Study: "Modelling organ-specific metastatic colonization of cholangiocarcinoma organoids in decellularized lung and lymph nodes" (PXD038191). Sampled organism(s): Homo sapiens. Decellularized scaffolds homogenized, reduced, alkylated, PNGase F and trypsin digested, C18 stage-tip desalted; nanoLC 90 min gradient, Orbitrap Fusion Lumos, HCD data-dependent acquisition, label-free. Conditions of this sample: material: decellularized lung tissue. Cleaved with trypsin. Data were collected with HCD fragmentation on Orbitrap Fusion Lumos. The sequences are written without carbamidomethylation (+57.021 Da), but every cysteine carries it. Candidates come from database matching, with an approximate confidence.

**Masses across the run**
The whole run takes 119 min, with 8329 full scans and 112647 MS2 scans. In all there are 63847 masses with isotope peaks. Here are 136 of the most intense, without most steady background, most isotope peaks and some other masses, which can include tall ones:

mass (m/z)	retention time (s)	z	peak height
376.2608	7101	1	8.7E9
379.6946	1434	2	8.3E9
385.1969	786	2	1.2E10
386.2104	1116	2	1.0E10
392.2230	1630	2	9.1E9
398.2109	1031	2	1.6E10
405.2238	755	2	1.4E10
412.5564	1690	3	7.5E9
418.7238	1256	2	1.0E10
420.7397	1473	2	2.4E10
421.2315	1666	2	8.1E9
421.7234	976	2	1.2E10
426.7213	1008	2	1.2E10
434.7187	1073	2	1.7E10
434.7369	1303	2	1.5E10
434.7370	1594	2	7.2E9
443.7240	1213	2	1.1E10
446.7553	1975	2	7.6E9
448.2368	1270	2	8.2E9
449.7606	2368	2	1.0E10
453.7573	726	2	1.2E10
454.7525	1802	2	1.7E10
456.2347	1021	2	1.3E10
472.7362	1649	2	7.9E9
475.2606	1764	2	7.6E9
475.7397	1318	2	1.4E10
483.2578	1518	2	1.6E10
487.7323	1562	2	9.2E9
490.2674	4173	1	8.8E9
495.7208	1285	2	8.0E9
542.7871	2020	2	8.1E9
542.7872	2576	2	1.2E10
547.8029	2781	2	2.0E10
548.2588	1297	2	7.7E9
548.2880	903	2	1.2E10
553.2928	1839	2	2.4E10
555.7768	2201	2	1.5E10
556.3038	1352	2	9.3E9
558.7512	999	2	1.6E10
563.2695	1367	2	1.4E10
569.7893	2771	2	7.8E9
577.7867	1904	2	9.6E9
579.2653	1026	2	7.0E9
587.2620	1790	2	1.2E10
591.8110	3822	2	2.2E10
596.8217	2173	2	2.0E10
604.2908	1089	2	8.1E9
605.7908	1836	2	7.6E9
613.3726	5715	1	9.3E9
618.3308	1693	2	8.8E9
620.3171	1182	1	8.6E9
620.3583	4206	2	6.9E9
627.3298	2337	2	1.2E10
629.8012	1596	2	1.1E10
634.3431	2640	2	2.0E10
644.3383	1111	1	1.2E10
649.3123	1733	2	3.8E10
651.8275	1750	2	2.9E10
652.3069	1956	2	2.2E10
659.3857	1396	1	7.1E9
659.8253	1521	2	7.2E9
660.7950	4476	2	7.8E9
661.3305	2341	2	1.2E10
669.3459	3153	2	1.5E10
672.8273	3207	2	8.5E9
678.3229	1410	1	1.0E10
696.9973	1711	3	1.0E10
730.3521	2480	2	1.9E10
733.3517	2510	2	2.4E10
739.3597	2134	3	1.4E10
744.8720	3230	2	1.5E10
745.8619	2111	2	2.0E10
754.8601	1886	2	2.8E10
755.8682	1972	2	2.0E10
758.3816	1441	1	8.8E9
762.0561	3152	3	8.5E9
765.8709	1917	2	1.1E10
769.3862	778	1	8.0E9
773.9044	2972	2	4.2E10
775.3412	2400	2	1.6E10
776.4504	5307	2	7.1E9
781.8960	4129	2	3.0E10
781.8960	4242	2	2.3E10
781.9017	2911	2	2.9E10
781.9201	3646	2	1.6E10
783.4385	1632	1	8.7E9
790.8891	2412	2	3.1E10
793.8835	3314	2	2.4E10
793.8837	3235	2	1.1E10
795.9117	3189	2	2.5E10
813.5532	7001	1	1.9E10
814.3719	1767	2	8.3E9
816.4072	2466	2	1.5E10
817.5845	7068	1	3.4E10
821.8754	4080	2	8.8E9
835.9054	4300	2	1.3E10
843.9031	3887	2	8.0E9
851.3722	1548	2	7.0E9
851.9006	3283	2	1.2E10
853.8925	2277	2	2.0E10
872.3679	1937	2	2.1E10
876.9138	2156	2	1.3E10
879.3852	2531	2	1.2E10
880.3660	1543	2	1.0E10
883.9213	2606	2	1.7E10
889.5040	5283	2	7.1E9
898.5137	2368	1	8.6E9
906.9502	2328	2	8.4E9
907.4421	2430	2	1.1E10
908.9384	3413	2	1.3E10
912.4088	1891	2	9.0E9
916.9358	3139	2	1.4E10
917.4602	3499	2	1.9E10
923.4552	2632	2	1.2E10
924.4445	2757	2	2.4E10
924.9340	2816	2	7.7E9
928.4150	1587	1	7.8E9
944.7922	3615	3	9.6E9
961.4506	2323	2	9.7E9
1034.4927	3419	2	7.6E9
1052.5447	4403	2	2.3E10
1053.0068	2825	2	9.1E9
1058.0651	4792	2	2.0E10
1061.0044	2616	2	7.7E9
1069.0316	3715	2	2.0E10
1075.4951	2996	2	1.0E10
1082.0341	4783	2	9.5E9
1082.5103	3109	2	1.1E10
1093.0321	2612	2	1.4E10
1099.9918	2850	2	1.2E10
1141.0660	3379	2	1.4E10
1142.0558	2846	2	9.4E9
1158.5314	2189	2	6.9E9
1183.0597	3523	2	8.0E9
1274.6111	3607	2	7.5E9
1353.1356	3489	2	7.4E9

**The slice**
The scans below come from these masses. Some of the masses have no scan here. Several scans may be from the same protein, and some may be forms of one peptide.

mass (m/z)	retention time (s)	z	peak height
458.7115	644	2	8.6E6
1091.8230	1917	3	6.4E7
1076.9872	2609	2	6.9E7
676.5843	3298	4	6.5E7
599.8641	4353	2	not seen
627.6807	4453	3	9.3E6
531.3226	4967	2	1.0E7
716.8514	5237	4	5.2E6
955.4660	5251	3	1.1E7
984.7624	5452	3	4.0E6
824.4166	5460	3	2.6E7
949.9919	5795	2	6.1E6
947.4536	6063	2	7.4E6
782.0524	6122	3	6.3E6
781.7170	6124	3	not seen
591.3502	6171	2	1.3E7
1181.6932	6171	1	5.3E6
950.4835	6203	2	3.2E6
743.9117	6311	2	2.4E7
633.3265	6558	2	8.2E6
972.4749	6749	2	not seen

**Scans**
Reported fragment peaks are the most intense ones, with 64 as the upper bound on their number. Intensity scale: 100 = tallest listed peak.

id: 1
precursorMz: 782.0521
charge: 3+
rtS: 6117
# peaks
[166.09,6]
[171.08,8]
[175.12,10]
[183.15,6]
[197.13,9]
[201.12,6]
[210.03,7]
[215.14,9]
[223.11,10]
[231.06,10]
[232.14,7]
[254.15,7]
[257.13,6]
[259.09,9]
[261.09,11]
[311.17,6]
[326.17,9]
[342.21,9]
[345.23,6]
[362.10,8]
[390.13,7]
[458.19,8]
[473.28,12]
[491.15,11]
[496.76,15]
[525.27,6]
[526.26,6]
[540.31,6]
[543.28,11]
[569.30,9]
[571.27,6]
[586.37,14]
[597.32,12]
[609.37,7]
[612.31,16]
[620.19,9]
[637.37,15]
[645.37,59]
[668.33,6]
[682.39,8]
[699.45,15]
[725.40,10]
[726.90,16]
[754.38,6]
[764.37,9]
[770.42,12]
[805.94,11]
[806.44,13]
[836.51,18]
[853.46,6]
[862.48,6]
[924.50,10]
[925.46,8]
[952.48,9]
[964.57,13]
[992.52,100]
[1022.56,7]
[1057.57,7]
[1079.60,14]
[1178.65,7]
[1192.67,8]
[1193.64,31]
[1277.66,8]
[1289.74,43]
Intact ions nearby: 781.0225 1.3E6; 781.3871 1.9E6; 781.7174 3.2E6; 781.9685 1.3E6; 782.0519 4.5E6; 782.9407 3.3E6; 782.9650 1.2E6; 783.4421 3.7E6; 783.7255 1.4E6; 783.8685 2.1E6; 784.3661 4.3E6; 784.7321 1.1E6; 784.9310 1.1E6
Peptide matches: {"DDMEELASYPLDQHLIQLGR at M+1": 0.99}
Protein: Collagen alpha-5(VI) chain (COL6A5, A8TX70)
Fragment assignments:
- y(1), 175.12
- b(2), 231.06
- y(2), 232.14
- int(PLD), 326.17
- y(3), 345.23
- b(3), 362.10
- int(MEE), 390.13
- y(4), 473.28
- b(4), 491.15
- y(9)++, 540.31
- y(5), 586.37
- b(5), 620.19
- y(11)++, 645.37
- y(6), 699.45
- y(12)++, 726.90
- y(13)++, 770.42
- y(14)++, 805.94
- y(14)++ iso1, 806.44
- y(7), 836.51
- y(15)++, 862.48
- y(8), 964.57
- y(9), 1079.60
- y(10), 1192.67
- y(11), 1289.74

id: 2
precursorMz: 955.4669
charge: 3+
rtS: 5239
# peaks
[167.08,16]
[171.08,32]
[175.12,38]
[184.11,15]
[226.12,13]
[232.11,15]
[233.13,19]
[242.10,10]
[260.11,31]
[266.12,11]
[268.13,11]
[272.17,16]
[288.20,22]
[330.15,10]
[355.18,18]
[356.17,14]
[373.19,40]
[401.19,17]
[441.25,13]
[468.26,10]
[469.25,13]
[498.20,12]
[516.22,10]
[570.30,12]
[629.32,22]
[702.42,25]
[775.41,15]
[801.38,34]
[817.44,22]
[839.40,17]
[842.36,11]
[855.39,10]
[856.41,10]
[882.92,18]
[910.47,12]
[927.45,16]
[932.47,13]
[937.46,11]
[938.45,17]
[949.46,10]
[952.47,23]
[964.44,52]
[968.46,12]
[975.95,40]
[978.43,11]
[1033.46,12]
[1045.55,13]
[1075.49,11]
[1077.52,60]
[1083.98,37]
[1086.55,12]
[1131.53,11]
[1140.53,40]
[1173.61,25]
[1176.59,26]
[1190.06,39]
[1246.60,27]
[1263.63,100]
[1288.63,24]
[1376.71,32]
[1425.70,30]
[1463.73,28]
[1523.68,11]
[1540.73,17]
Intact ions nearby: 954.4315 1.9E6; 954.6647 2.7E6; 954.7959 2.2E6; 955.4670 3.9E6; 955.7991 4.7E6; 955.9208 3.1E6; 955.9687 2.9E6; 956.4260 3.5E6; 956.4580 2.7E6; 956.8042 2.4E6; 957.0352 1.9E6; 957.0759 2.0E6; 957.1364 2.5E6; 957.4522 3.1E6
Peptide matches: {"QMLIVITDGESHDHDQLN[Deamidated]DTALELR": 0.99}
Protein: Collagen alpha-5(VI) chain (COL6A5, A8TX70)
Fragment assignments:
- y(1), 175.12
- a(2), 232.11
- b(2)-H2O, 242.10
- b(2), 260.11
- y(2), 288.20
- b(3)-H2O, 355.18
- b(3)-NH3, 356.17
- b(3), 373.19
- b(4)-H2O, 468.26
- b(4)-NH3, 469.25
- y(6), 702.42
- y(7), 817.44
- y(14)++, 839.40
- y(15)++, 882.92
- y(8), 932.47
- parent-H2O+++, 949.46
- y(17)++, 975.95
- y(18)++, 1033.46
- y(19)++, 1083.98
- y(20)-H2O++, 1131.53
- y(20)++, 1140.53
- y(10), 1173.61
- y(21)++, 1190.06
- y(22)++, 1246.60
- y(11), 1288.63
- y(12), 1425.70
- y(13), 1540.73

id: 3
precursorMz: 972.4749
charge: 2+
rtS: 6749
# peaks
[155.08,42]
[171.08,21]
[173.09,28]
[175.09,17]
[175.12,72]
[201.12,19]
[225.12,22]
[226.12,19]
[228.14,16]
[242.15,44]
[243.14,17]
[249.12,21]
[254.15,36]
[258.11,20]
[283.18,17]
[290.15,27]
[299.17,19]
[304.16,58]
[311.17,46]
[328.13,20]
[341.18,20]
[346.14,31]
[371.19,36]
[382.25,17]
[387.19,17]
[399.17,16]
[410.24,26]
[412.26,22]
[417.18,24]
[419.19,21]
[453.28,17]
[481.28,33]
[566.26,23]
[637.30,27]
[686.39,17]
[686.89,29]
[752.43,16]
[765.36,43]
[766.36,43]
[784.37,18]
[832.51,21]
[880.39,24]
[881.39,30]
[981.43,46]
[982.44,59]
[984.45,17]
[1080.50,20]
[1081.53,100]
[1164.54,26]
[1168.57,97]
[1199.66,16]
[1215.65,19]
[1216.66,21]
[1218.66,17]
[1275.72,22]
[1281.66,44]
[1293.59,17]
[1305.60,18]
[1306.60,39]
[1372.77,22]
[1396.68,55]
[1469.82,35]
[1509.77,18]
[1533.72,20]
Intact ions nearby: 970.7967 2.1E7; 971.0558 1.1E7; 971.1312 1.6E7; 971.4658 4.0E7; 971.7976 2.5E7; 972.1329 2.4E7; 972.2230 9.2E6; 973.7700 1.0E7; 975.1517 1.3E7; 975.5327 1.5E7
Peptide matches: {"EFSALDISPTVFAFDER": 0.99}
Protein: Collagen alpha-5(VI) chain (COL6A5, A8TX70)
Fragment assignments:
- y(1), 175.12
- a(2), 249.12
- y(2), 304.16
- b(3)-H2O, 346.14
- int(SALD), 387.19
- b(4)-H2O, 417.18
- y(3), 419.19
- y(4), 566.26
- y(5), 637.30
- y(6)-H2O, 766.36
- y(6), 784.37
- y(9), 1081.53
- y(10), 1168.57
- y(11), 1281.66
- y(12), 1396.68
- y(13), 1509.77

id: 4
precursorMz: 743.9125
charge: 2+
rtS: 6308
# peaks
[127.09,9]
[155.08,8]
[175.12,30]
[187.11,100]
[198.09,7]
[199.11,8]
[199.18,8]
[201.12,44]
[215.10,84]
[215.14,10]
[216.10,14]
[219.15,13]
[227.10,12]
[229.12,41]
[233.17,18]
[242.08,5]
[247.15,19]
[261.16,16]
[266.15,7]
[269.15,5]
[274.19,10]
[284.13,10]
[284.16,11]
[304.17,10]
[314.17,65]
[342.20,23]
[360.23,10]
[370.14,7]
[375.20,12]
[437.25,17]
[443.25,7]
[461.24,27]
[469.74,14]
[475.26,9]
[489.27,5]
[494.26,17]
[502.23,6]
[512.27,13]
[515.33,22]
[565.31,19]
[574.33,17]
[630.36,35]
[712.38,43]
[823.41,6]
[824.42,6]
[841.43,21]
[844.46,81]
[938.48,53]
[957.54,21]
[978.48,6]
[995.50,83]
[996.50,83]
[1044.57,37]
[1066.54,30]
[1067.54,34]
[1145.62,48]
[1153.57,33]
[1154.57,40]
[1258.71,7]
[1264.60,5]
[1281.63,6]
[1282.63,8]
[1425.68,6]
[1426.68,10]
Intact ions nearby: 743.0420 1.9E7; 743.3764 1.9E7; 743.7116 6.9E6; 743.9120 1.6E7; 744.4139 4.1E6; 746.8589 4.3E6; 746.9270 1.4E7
Peptide matches: {"DIITSIVN[Deamidated]DLNIR": 0.98}
Protein: Collagen alpha-5(VI) chain (COL6A5, A8TX70)
Fragment assignments:
- y(1), 175.12
- a(2), 201.12
- b(2), 229.12
- b(3), 342.20
- b(4), 443.25
- b(5)-H2O, 512.27
- y(4), 515.33
- y(5), 630.36
- y(7), 844.46
- y(8), 957.54
- y(9), 1044.57
- y(10), 1145.62
- y(11), 1258.71

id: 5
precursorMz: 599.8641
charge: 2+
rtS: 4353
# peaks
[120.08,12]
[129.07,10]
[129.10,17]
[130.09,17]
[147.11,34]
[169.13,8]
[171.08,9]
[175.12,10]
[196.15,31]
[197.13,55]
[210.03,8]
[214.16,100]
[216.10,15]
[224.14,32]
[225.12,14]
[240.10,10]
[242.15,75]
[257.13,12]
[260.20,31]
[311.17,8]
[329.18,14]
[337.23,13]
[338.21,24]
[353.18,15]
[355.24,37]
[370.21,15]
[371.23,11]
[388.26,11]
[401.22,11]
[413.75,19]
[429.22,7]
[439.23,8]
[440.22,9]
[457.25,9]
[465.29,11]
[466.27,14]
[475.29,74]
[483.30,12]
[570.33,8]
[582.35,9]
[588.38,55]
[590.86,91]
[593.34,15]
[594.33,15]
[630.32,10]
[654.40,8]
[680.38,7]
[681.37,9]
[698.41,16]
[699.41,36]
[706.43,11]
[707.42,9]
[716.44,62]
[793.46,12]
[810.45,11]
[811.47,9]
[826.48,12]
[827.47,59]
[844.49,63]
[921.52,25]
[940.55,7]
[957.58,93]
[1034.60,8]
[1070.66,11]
Peptide matches: {"QLLQQLSQIK": 0.99}
Protein: Collagen alpha-5(VI) chain (COL6A5, A8TX70)
Fragment assignments:
- y(1)-H2O, 129.10
- y(1)-NH3, 130.09
- y(1), 147.11
- a(2), 214.16
- int(SQ), 216.10
- b(2)-H2O, 224.14
- b(2)-NH3, 225.12
- b(2), 242.15
- int(QQ), 257.13
- y(2), 260.20
- int(QLS-H2O), 311.17
- int(QLS), 329.18
- b(3)-H2O, 337.23
- b(3)-NH3, 338.21
- b(3), 355.24
- int(LQQ), 370.21
- y(3)-NH3, 371.23
- y(3), 388.26
- y(7)-H2O++, 413.75
- int(QQLS), 457.25
- b(4)-H2O, 465.29
- b(4)-NH3, 466.27
- y(4), 475.29
- b(4), 483.30
- y(5), 588.38
- parent-H2O++, 590.86
- b(5)-H2O, 593.34
- b(5)-NH3, 594.33
- y(6)-NH3, 699.41
- b(6)-H2O, 706.43
- b(6)-NH3, 707.42
- y(6), 716.44
- b(7)-H2O, 793.46
- b(7), 811.47
- y(7)-H2O, 826.48
- y(7)-NH3, 827.47
- y(7), 844.49
- b(8)-H2O, 921.52
- y(8)-NH3, 940.55
- y(8), 957.58
- b(9)-H2O, 1034.60
- y(9), 1070.66

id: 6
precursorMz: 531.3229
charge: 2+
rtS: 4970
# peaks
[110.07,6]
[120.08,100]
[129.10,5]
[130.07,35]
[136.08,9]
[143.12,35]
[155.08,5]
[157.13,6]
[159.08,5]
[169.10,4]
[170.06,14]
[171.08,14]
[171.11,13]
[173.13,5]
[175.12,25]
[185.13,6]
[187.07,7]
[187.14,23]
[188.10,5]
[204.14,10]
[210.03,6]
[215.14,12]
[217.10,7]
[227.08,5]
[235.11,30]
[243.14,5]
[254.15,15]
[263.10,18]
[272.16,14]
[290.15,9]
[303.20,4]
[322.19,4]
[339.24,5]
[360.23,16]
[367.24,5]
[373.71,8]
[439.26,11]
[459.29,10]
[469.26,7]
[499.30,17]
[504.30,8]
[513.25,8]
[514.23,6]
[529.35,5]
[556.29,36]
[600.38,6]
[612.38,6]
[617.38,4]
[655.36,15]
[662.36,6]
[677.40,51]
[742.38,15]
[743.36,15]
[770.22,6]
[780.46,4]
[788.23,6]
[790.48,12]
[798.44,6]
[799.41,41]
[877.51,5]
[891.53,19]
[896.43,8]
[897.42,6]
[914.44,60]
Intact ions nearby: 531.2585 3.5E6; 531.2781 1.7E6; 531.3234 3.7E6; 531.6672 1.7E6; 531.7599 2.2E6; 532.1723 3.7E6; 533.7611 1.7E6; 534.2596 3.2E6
Peptide matches: {"GITIFAVGVGK": 0.99}
Protein: Collagen alpha-5(VI) chain (COL6A5, A8TX70)
Fragment assignments:
- Imm-F, 120.08
- y(1)-H2O, 129.10
- a(2), 143.12
- b(2), 171.11
- y(2), 204.14
- b(3)-H2O, 254.15
- b(3), 272.16
- y(3), 303.20
- y(4), 360.23
- b(4)-H2O, 367.24
- y(5), 459.29
- y(7), 677.40
- y(8), 790.48
- y(9), 891.53

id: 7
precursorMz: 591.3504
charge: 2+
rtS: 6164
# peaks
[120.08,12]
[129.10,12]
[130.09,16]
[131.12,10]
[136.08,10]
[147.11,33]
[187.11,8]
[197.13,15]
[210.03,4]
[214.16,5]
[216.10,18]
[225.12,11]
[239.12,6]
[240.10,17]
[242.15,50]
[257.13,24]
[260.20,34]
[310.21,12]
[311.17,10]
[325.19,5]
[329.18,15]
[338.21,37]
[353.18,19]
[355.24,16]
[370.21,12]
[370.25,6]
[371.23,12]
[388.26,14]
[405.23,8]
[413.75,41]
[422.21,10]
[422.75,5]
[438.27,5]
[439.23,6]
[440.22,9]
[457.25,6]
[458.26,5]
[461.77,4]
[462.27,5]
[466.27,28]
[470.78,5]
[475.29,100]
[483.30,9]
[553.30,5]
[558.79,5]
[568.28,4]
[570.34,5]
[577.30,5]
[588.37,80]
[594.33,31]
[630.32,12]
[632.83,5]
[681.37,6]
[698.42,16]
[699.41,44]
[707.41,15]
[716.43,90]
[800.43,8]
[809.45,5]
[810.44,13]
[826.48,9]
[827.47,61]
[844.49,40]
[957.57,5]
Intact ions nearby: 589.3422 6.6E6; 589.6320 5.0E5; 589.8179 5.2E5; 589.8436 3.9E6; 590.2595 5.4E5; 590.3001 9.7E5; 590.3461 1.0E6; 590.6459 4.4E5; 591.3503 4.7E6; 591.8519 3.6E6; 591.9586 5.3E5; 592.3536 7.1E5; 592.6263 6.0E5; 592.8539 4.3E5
Relative to scan 5, this peptide measures about 17.03 Da lighter. Recurring here: scan 5's y(1), y(2), y(3), y(4), y(5), y(6), y(7) and y(8). Moved by the same mass: that scan's b(2) to 225.12, b(3) to 338.21, b(4) to 466.27.
Peptide matches: {"[Gln->pyro-Glu]-QLLQQLSQIK": 0.99}
Protein: Collagen alpha-5(VI) chain (COL6A5, A8TX70)
Fragment assignments:
- y(1)-H2O, 129.10
- y(1)-NH3, 130.09
- y(1), 147.11
- a(2), 197.13
- int(LQ-CO), 214.16
- int(SQ), 216.10
- b(2), 225.12
- int(LQ), 242.15
- int(QQ), 257.13
- y(2), 260.20
- a(3), 310.21
- int(QLS-H2O), 311.17
- int(QLS), 329.18
- b(3), 338.21
- int(LLQ), 355.24
- int(LQQ), 370.21
- y(3)-H2O, 370.25
- y(3)-NH3, 371.23
- y(3), 388.26
- y(7)-H2O++, 413.75
- y(7)++, 422.75
- a(4), 438.27
- y(4)-NH3, 458.26
- b(4), 466.27
- y(8)-NH3++, 470.78
- y(4), 475.29
- int(LLQQ), 483.30
- b(5)-NH3, 577.30
- y(5), 588.37
- b(5), 594.33
- y(6)-H2O, 698.42
- y(6)-NH3, 699.41
- b(6), 707.41
- y(6), 716.43
- y(7)-H2O, 826.48
- y(7)-NH3, 827.47
- y(7), 844.49
- y(8), 957.57

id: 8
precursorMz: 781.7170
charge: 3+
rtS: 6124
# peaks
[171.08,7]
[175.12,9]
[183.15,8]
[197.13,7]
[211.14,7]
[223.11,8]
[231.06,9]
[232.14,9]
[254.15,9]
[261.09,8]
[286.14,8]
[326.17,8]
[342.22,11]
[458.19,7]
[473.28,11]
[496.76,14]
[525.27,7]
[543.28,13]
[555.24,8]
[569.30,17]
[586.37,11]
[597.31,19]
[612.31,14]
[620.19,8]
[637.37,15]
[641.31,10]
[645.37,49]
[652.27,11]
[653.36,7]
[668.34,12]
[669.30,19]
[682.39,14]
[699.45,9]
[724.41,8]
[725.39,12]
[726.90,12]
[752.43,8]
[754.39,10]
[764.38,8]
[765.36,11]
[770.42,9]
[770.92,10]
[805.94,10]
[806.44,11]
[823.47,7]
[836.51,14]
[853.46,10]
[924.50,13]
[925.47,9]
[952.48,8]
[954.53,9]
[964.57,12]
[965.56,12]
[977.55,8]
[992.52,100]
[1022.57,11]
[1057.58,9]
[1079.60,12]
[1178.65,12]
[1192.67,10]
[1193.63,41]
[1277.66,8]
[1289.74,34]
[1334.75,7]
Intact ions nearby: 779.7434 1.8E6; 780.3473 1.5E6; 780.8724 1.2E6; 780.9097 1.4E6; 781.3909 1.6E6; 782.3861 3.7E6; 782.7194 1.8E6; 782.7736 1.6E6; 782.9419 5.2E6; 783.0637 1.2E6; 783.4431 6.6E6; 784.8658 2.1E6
Peptide matches: {"DDMEELASYPLDQHLIQLGR": 0.99}
Protein: Collagen alpha-5(VI) chain (COL6A5, A8TX70)
Fragment assignments:
- y(1), 175.12
- b(2), 231.06
- y(2), 232.14
- int(PLD), 326.17
- y(4), 473.28
- y(5), 586.37
- b(5), 620.19
- y(11)++, 645.37
- y(6), 699.45
- y(12)++, 726.90
- y(13)++, 770.42
- y(13)++ iso1, 770.92
- y(14)++, 805.94
- y(14)++ iso1, 806.44
- y(7), 836.51
- y(8), 964.57
- y(9), 1079.60
- y(10), 1192.67
- y(11), 1289.74

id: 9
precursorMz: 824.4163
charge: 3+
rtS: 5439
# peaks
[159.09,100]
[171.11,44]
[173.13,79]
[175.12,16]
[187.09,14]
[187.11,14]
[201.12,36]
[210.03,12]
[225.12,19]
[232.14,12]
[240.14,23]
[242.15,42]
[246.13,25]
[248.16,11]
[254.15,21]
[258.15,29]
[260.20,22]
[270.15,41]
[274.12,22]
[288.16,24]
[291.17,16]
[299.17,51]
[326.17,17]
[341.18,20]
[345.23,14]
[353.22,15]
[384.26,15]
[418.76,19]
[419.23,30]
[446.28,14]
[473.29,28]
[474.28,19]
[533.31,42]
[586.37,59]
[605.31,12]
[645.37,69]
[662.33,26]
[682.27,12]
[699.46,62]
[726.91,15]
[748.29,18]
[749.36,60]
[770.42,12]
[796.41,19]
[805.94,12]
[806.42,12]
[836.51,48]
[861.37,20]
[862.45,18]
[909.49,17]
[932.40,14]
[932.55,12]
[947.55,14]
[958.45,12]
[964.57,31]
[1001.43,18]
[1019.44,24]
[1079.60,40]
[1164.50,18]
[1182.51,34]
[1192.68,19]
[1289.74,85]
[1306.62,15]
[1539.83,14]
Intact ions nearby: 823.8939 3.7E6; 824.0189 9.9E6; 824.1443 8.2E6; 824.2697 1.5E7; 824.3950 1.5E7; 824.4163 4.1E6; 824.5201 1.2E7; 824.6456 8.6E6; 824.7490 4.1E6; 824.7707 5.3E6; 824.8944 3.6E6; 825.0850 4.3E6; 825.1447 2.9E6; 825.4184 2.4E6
Against scan 8, the neutral mass is about 128.10 Da heavier. Recurring here: that scan's y(8), y(9), y(10), y(11), y(11)++, y(12)++, y(13)++ and y(14)++. Moved by the same mass: scan 8's b(5) to 748.29 (b(6) here).
Peptide matches: {"KDDMEELASYPLDQHLIQLGR": 0.99}
Protein: Collagen alpha-5(VI) chain (COL6A5, A8TX70)
Fragment assignments:
- int(LG), 171.11
- y(1), 175.12
- y(2), 232.14
- int(IQ), 242.15
- int(QLG), 299.17
- int(PLD), 326.17
- y(3), 345.23
- y(7)++, 418.76
- y(4), 473.29
- y(5), 586.37
- y(11)++, 645.37
- y(6), 699.46
- y(12)++, 726.91
- b(6), 748.29
- y(13)++, 770.42
- y(14)++, 805.94
- y(7), 836.51
- b(7), 861.37
- y(8)-NH3, 947.55
- y(8), 964.57
- b(9)-H2O, 1001.43
- b(9), 1019.44
- y(9), 1079.60
- b(10)-H2O, 1164.50
- b(10), 1182.51
- y(10), 1192.68
- y(11), 1289.74
- y(13), 1539.83

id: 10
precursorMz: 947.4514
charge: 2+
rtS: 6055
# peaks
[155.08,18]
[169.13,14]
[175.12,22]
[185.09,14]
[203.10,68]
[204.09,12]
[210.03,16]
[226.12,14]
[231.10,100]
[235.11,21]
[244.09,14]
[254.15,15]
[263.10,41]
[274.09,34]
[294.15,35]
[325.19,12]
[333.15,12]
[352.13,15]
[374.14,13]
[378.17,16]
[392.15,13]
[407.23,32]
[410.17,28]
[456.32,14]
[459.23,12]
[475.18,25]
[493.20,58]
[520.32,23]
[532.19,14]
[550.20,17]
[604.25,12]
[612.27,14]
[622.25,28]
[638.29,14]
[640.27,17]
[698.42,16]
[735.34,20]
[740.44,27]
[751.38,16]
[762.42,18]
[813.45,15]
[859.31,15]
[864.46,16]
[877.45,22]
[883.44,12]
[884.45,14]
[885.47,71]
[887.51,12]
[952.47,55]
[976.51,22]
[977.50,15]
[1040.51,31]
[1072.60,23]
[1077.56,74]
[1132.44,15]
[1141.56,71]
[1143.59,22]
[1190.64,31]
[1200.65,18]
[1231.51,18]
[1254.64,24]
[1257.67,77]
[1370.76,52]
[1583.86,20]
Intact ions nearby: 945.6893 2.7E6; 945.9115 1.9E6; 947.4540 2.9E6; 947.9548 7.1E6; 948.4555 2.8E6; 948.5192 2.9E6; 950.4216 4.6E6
Peptide matches: {"TEFDFITYDNQLLM[Oxidation]K": 0.99}
Protein: Collagen alpha-5(VI) chain (COL6A5, A8TX70)
Fragment assignments:
- a(2), 203.10
- b(2), 231.10
- y(2), 294.15
- int(EFD-H2O), 374.14
- b(3), 378.17
- int(EFD), 392.15
- y(3), 407.23
- int(FDF), 410.17
- y(4)-CH4SO, 456.32
- b(4)-H2O, 475.18
- b(4), 493.20
- y(4), 520.32
- a(5), 612.27
- b(5)-H2O, 622.25
- b(5), 640.27
- y(6)-CH4SO, 698.42
- b(6)-H2O, 735.34
- y(6), 762.42
- y(7)-CH4SO, 813.45
- y(7), 877.45
- y(8)-CH4SO, 976.51
- y(8), 1040.51
- y(9)-CH4SO, 1077.56
- y(9), 1141.56
- y(10)-CH4SO, 1190.64
- y(10), 1254.64

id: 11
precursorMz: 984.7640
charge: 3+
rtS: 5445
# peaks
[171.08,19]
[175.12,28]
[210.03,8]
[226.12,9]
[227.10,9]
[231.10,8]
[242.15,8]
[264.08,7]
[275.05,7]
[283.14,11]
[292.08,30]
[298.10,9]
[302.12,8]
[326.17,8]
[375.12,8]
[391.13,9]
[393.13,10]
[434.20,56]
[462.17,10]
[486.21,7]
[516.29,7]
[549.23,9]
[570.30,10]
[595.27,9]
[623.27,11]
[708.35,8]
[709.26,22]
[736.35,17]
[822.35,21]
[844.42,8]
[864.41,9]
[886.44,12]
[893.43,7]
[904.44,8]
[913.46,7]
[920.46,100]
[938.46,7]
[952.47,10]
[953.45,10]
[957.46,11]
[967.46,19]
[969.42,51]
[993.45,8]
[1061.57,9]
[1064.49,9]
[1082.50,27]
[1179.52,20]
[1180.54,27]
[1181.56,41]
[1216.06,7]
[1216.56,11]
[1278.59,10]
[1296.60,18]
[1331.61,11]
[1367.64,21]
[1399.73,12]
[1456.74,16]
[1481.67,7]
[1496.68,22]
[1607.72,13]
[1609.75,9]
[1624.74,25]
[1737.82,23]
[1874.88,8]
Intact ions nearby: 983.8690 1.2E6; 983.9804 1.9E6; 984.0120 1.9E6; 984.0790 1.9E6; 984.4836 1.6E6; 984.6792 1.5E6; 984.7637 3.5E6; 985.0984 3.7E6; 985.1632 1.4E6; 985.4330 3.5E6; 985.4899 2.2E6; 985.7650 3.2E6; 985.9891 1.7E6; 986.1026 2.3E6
Peptide matches: {"MCTEAPEVCHLQEADVIFLCDGSDR": 0.99}
Protein: Collagen alpha-5(VI) chain (COL6A5, A8TX70)
Fragment assignments:
- y(1), 175.12
- int(PE), 227.10
- int(TE), 231.10
- int(LQ), 242.15
- a(2), 264.08
- b(2), 292.08
- int(CH), 298.10
- int(PEV), 326.17
- b(3)-H2O, 375.12
- int(CTE), 391.13
- b(3), 393.13
- y(4), 434.20
- int(CTEA), 462.17
- int(PEVC), 486.21
- y(5), 549.23
- int(PEVCH), 623.27
- y(6), 709.26
- int(PEVCHL), 736.35
- y(7), 822.35
- y(8), 969.42
- y(9)-H2O, 1064.49
- y(9), 1082.50
- y(20)++, 1180.54
- y(10), 1181.56
- y(21)++, 1216.06
- y(21)++ iso1, 1216.56
- y(11)-H2O, 1278.59
- y(11), 1296.60
- y(12), 1367.64
- y(13), 1496.68
- y(14)-NH3, 1607.72
- y(14), 1624.74
- y(15), 1737.82
- y(16), 1874.88

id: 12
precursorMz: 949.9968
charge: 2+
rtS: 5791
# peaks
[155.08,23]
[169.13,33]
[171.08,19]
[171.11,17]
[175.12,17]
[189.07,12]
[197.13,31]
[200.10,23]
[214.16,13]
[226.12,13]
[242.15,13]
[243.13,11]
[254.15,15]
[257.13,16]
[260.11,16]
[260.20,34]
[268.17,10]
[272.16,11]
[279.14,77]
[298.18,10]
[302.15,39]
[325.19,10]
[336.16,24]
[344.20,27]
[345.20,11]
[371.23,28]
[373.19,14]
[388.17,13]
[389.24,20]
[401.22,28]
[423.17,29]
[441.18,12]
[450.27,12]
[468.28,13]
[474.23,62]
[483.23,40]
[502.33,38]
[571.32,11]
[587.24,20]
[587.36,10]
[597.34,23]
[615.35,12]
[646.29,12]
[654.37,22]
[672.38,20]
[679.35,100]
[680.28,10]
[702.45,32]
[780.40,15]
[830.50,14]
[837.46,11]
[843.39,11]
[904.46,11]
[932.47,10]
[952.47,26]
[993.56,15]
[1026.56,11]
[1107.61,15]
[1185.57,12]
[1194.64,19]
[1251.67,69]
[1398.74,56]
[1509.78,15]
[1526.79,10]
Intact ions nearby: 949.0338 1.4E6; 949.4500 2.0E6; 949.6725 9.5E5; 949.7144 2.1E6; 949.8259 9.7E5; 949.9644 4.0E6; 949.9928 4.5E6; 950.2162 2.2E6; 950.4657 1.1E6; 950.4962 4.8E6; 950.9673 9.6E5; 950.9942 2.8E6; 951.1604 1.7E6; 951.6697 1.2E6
Peptide matches: {"IGMAQFGSNYQSIIELK": 0.90}
Protein: Collagen alpha-5(VI) chain (COL6A5, A8TX70)
Fragment assignments:
- b(2), 171.11
- int(GMA), 260.11
- y(2), 260.20
- b(3), 302.15
- a(4), 345.20
- y(3)-H2O, 371.23
- b(4), 373.19
- int(GMAQ), 388.17
- y(3), 389.24
- y(4), 502.33
- y(6), 702.45
- y(7), 830.50
- y(8), 993.56
- y(9), 1107.61
- y(10), 1194.64
- y(11), 1251.67
- y(12), 1398.74
- y(13)-NH3, 1509.78
- y(13), 1526.79

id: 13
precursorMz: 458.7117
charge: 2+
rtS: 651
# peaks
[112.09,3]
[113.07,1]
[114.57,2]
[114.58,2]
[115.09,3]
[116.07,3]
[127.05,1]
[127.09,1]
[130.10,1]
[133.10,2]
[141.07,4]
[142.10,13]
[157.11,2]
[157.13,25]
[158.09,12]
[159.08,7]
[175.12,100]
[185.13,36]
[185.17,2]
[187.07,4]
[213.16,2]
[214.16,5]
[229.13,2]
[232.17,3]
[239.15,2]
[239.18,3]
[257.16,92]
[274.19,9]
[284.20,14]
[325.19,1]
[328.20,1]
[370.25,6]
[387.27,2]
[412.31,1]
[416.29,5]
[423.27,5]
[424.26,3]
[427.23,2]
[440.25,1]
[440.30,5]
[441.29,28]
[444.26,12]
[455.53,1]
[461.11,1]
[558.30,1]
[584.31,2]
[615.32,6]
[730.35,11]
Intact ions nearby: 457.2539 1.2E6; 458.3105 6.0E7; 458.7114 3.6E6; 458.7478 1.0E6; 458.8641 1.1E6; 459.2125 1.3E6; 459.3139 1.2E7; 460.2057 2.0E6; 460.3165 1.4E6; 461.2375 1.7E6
Peptide matches: {"GEDGNP[Oxidation]GVR": 0.75}
Protein: Collagen alpha-5(VI) chain (COL6A5, A8TX70), if the peptide is right
Fragment assignments:
- Imm-R-NH3, 112.09
- y(1)-H2O, 157.11
- y(1)-NH3, 158.09
- a(2), 159.08
- y(1), 175.12
- b(2), 187.07
- y(2)-NH3, 257.16
- y(2), 274.19
- y(4)-NH3, 427.23
- y(4), 444.26
- y(5), 558.30
- y(6), 615.32
- y(7), 730.35

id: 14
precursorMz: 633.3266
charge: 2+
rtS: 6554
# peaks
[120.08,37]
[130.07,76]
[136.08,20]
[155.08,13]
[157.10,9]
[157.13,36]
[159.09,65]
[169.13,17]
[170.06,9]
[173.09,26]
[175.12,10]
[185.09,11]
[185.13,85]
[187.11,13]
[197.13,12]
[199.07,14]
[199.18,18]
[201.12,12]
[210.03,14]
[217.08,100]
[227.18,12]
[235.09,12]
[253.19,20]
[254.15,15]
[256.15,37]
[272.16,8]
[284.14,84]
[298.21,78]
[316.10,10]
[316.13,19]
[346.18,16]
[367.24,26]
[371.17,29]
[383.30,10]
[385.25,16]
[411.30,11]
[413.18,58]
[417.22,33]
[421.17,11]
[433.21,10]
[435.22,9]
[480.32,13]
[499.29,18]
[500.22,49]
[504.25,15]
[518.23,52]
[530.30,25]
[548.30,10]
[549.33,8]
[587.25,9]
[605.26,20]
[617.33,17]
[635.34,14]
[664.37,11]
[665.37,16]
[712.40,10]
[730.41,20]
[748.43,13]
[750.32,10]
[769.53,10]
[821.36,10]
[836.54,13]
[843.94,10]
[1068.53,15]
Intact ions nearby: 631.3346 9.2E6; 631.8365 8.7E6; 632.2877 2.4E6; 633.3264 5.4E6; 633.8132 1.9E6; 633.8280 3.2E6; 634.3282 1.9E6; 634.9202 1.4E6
Peptide matches: {"IALLSYSPWES": 0.99}
Protein: Collagen alpha-5(VI) chain (COL6A5, A8TX70)
Fragment assignments:
- Imm-Y, 136.08
- a(2), 157.13
- Imm-W, 159.09
- b(2), 185.13
- y(2)-H2O, 217.08
- y(2), 235.09
- b(3), 298.21
- int(SPW), 371.17
- a(4), 383.30
- int(ALLS), 385.25
- b(4), 411.30
- int(PWE), 413.18
- y(3), 421.17
- b(5)-H2O, 480.32
- y(4)-H2O, 500.22
- y(4), 518.23
- y(5)-H2O, 587.25
- y(5), 605.26
- b(7)-H2O, 730.41
- b(7), 748.43
- y(6)-H2O, 750.32

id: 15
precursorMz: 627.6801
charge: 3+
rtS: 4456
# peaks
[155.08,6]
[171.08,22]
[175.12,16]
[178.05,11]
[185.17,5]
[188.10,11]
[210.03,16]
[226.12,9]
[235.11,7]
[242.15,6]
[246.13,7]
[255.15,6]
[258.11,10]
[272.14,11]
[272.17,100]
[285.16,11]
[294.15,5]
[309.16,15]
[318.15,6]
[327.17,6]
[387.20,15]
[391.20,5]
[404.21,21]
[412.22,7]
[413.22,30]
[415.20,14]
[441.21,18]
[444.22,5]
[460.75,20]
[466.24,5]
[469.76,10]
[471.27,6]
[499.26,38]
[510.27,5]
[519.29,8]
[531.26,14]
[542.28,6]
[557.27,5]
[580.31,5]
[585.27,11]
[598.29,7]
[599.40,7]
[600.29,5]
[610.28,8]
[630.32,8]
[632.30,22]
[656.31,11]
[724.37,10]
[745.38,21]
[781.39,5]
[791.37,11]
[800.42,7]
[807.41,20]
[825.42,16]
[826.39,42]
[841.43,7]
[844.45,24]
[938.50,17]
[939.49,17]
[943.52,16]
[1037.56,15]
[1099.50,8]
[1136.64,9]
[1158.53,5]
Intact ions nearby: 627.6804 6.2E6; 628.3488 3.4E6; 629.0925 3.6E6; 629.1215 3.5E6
Peptide matches: {"RN[Deamidated]AGVPQTLVVITSGDPR": 0.90}
Protein: Collagen alpha-5(VI) chain (COL6A5, A8TX70)
Fragment assignments:
- y(1), 175.12
- int(PQ), 226.12
- y(2)-NH3, 255.15
- b(2), 272.14
- y(2), 272.17
- int(PQT-H2O), 309.16
- int(PQT), 327.17
- y(3), 387.20
- b(8)-H2O++, 404.21
- b(8)++, 413.22
- y(4), 444.22
- b(9)-H2O++, 460.75
- b(9)++, 469.76
- a(5), 471.27
- b(5), 499.26
- b(10)++, 519.29
- y(5), 531.26
- y(6), 632.30
- b(7), 724.37
- y(7), 745.38
- b(8)-H2O, 807.41
- b(8), 825.42
- y(8), 844.45
- b(9), 938.50
- y(9), 943.52
- b(10), 1037.56
- b(11), 1136.64

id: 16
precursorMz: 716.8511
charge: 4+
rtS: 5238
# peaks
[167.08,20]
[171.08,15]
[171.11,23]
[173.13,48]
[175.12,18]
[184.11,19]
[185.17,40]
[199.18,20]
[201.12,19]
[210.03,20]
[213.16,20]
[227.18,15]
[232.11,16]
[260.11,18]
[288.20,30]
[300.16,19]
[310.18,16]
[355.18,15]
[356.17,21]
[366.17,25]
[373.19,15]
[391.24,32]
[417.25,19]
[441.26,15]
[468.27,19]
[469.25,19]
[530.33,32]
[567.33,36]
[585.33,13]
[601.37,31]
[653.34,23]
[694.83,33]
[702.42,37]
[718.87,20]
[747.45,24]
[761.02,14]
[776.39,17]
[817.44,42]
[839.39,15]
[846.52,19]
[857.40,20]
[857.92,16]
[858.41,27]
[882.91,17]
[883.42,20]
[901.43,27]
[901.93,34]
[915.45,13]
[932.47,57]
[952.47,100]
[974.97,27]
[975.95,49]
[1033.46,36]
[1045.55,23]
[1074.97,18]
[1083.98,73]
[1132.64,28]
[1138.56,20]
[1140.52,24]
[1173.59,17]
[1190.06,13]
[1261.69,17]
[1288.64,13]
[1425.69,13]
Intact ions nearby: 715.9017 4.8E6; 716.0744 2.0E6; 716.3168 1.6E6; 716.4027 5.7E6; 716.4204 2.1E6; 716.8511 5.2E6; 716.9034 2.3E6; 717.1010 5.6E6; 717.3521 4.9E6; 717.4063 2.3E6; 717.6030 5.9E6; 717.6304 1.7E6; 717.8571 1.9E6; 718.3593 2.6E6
The same neutral mass as scan 2, at another charge and at about the same time. Recurring here: that scan's y(12), y(14)++, y(15)++, y(17)++, y(18)++, y(19)++, y(20)++ and y(21)++.
Peptide matches: {"QMLIVITDGESHDHDQLN[Deamidated]DTALELR": 0.99}
Protein: Collagen alpha-5(VI) chain (COL6A5, A8TX70)
Fragment assignments:
- y(1), 175.12
- int(IV-CO), 185.17
- int(LI-CO), 199.18
- int(IV), 213.16
- int(LI), 227.18
- a(2), 232.11
- b(2), 260.11
- y(2), 288.20
- b(3)-H2O, 355.18
- b(3)-NH3, 356.17
- b(3), 373.19
- y(3), 417.25
- b(4)-H2O, 468.27
- b(4)-NH3, 469.25
- y(4), 530.33
- b(5)-H2O, 567.33
- y(5), 601.37
- y(6), 702.42
- y(7), 817.44
- y(14)++, 839.39
- y(15)++, 882.91
- y(15)++ iso1, 883.42
- y(8)-NH3, 915.45
- y(8), 932.47
- y(17)++, 975.95
- y(18)++, 1033.46
- y(9), 1045.55
- y(19)-H2O++, 1074.97
- y(19)++, 1083.98
- y(20)++, 1140.52
- y(21)++, 1190.06
- y(11), 1288.64
- y(12), 1425.69

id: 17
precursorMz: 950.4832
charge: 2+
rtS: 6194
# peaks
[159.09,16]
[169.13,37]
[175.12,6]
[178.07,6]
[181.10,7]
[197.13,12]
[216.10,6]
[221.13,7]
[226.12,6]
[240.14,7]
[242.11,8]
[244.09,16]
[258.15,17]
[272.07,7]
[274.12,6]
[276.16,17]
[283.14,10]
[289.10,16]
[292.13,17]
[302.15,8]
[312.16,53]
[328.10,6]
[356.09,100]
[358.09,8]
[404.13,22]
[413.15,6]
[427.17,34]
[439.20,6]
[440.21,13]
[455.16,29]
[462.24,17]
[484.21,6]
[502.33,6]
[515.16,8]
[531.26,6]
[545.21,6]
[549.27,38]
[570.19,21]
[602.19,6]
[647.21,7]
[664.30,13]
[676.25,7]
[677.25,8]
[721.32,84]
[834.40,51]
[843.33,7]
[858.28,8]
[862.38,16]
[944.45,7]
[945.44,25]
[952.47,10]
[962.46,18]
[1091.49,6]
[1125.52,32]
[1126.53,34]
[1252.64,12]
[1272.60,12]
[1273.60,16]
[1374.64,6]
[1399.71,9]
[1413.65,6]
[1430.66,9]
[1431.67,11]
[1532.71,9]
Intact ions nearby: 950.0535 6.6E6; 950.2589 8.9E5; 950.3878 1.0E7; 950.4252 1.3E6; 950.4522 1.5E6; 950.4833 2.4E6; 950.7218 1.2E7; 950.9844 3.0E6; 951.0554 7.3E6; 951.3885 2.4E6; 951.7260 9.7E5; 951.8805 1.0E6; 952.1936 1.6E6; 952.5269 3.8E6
Peptide matches: {"IGMAQFGSN[Deamidated]YQSIIELK": 0.30, "IGMAQFGSNYQ[Deamidated]SIIELK": 0.10}
The peaks do not settle the modification site.
Protein: Collagen alpha-5(VI) chain (COL6A5, A8TX70), if the peptide is right
Fragment assignments, taking the likeliest candidate:
- b(3), 302.15
- y(4), 502.33
- y(11), 1252.64
- y(12), 1399.71

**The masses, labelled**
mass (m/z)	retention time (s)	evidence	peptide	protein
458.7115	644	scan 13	GEDGNP[Oxidation]GVR (uncertain)	COL6A5, if the peptide is right
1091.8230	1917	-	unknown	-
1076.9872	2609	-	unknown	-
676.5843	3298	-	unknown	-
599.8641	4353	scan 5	QLLQQLSQIK	COL6A5
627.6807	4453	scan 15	RN[Deamidated]AGVPQTLVVITSGDPR	COL6A5
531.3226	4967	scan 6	GITIFAVGVGK	COL6A5
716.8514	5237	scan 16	QMLIVITDGESHDHDQLN[Deamidated]DTALELR	COL6A5
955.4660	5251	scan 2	QMLIVITDGESHDHDQLN[Deamidated]DTALELR	COL6A5
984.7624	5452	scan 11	MCTEAPEVCHLQEADVIFLCDGSDR	COL6A5
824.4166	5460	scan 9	KDDMEELASYPLDQHLIQLGR	COL6A5
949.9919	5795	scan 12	IGMAQFGSNYQSIIELK	COL6A5
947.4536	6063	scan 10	TEFDFITYDNQLLM[Oxidation]K	COL6A5
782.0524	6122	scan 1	DDMEELASYPLDQHLIQLGR at M+1	COL6A5
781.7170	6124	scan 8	DDMEELASYPLDQHLIQLGR	COL6A5
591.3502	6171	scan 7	[Gln->pyro-Glu]-QLLQQLSQIK	COL6A5
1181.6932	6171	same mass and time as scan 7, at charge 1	[Gln->pyro-Glu]-QLLQQLSQIK	COL6A5
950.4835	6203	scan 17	IGMAQFGSN[Deamidated]YQSIIELK (only a guess)	COL6A5, if the peptide is right
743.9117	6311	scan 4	DIITSIVN[Deamidated]DLNIR	COL6A5
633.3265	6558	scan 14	IALLSYSPWES	COL6A5
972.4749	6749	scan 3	EFSALDISPTVFAFDER	COL6A5

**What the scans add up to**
- Scans 1, 2, 3, 4, 5, 6, 7, 8, 9, 10, 11, 12, 14, 15 and 16: 12 peptides of Collagen alpha-5(VI) chain (COL6A5, A8TX70). These scans cover residues 918-942, 945-955, 991-1015, 1044-1060, 1103-1120, 1779-1791, 1824-1833, 1888-1904, 2008-2018, 2028-2042 and 2121-2141 of its 2615 residues. Scans 13 and 17 may belong here too.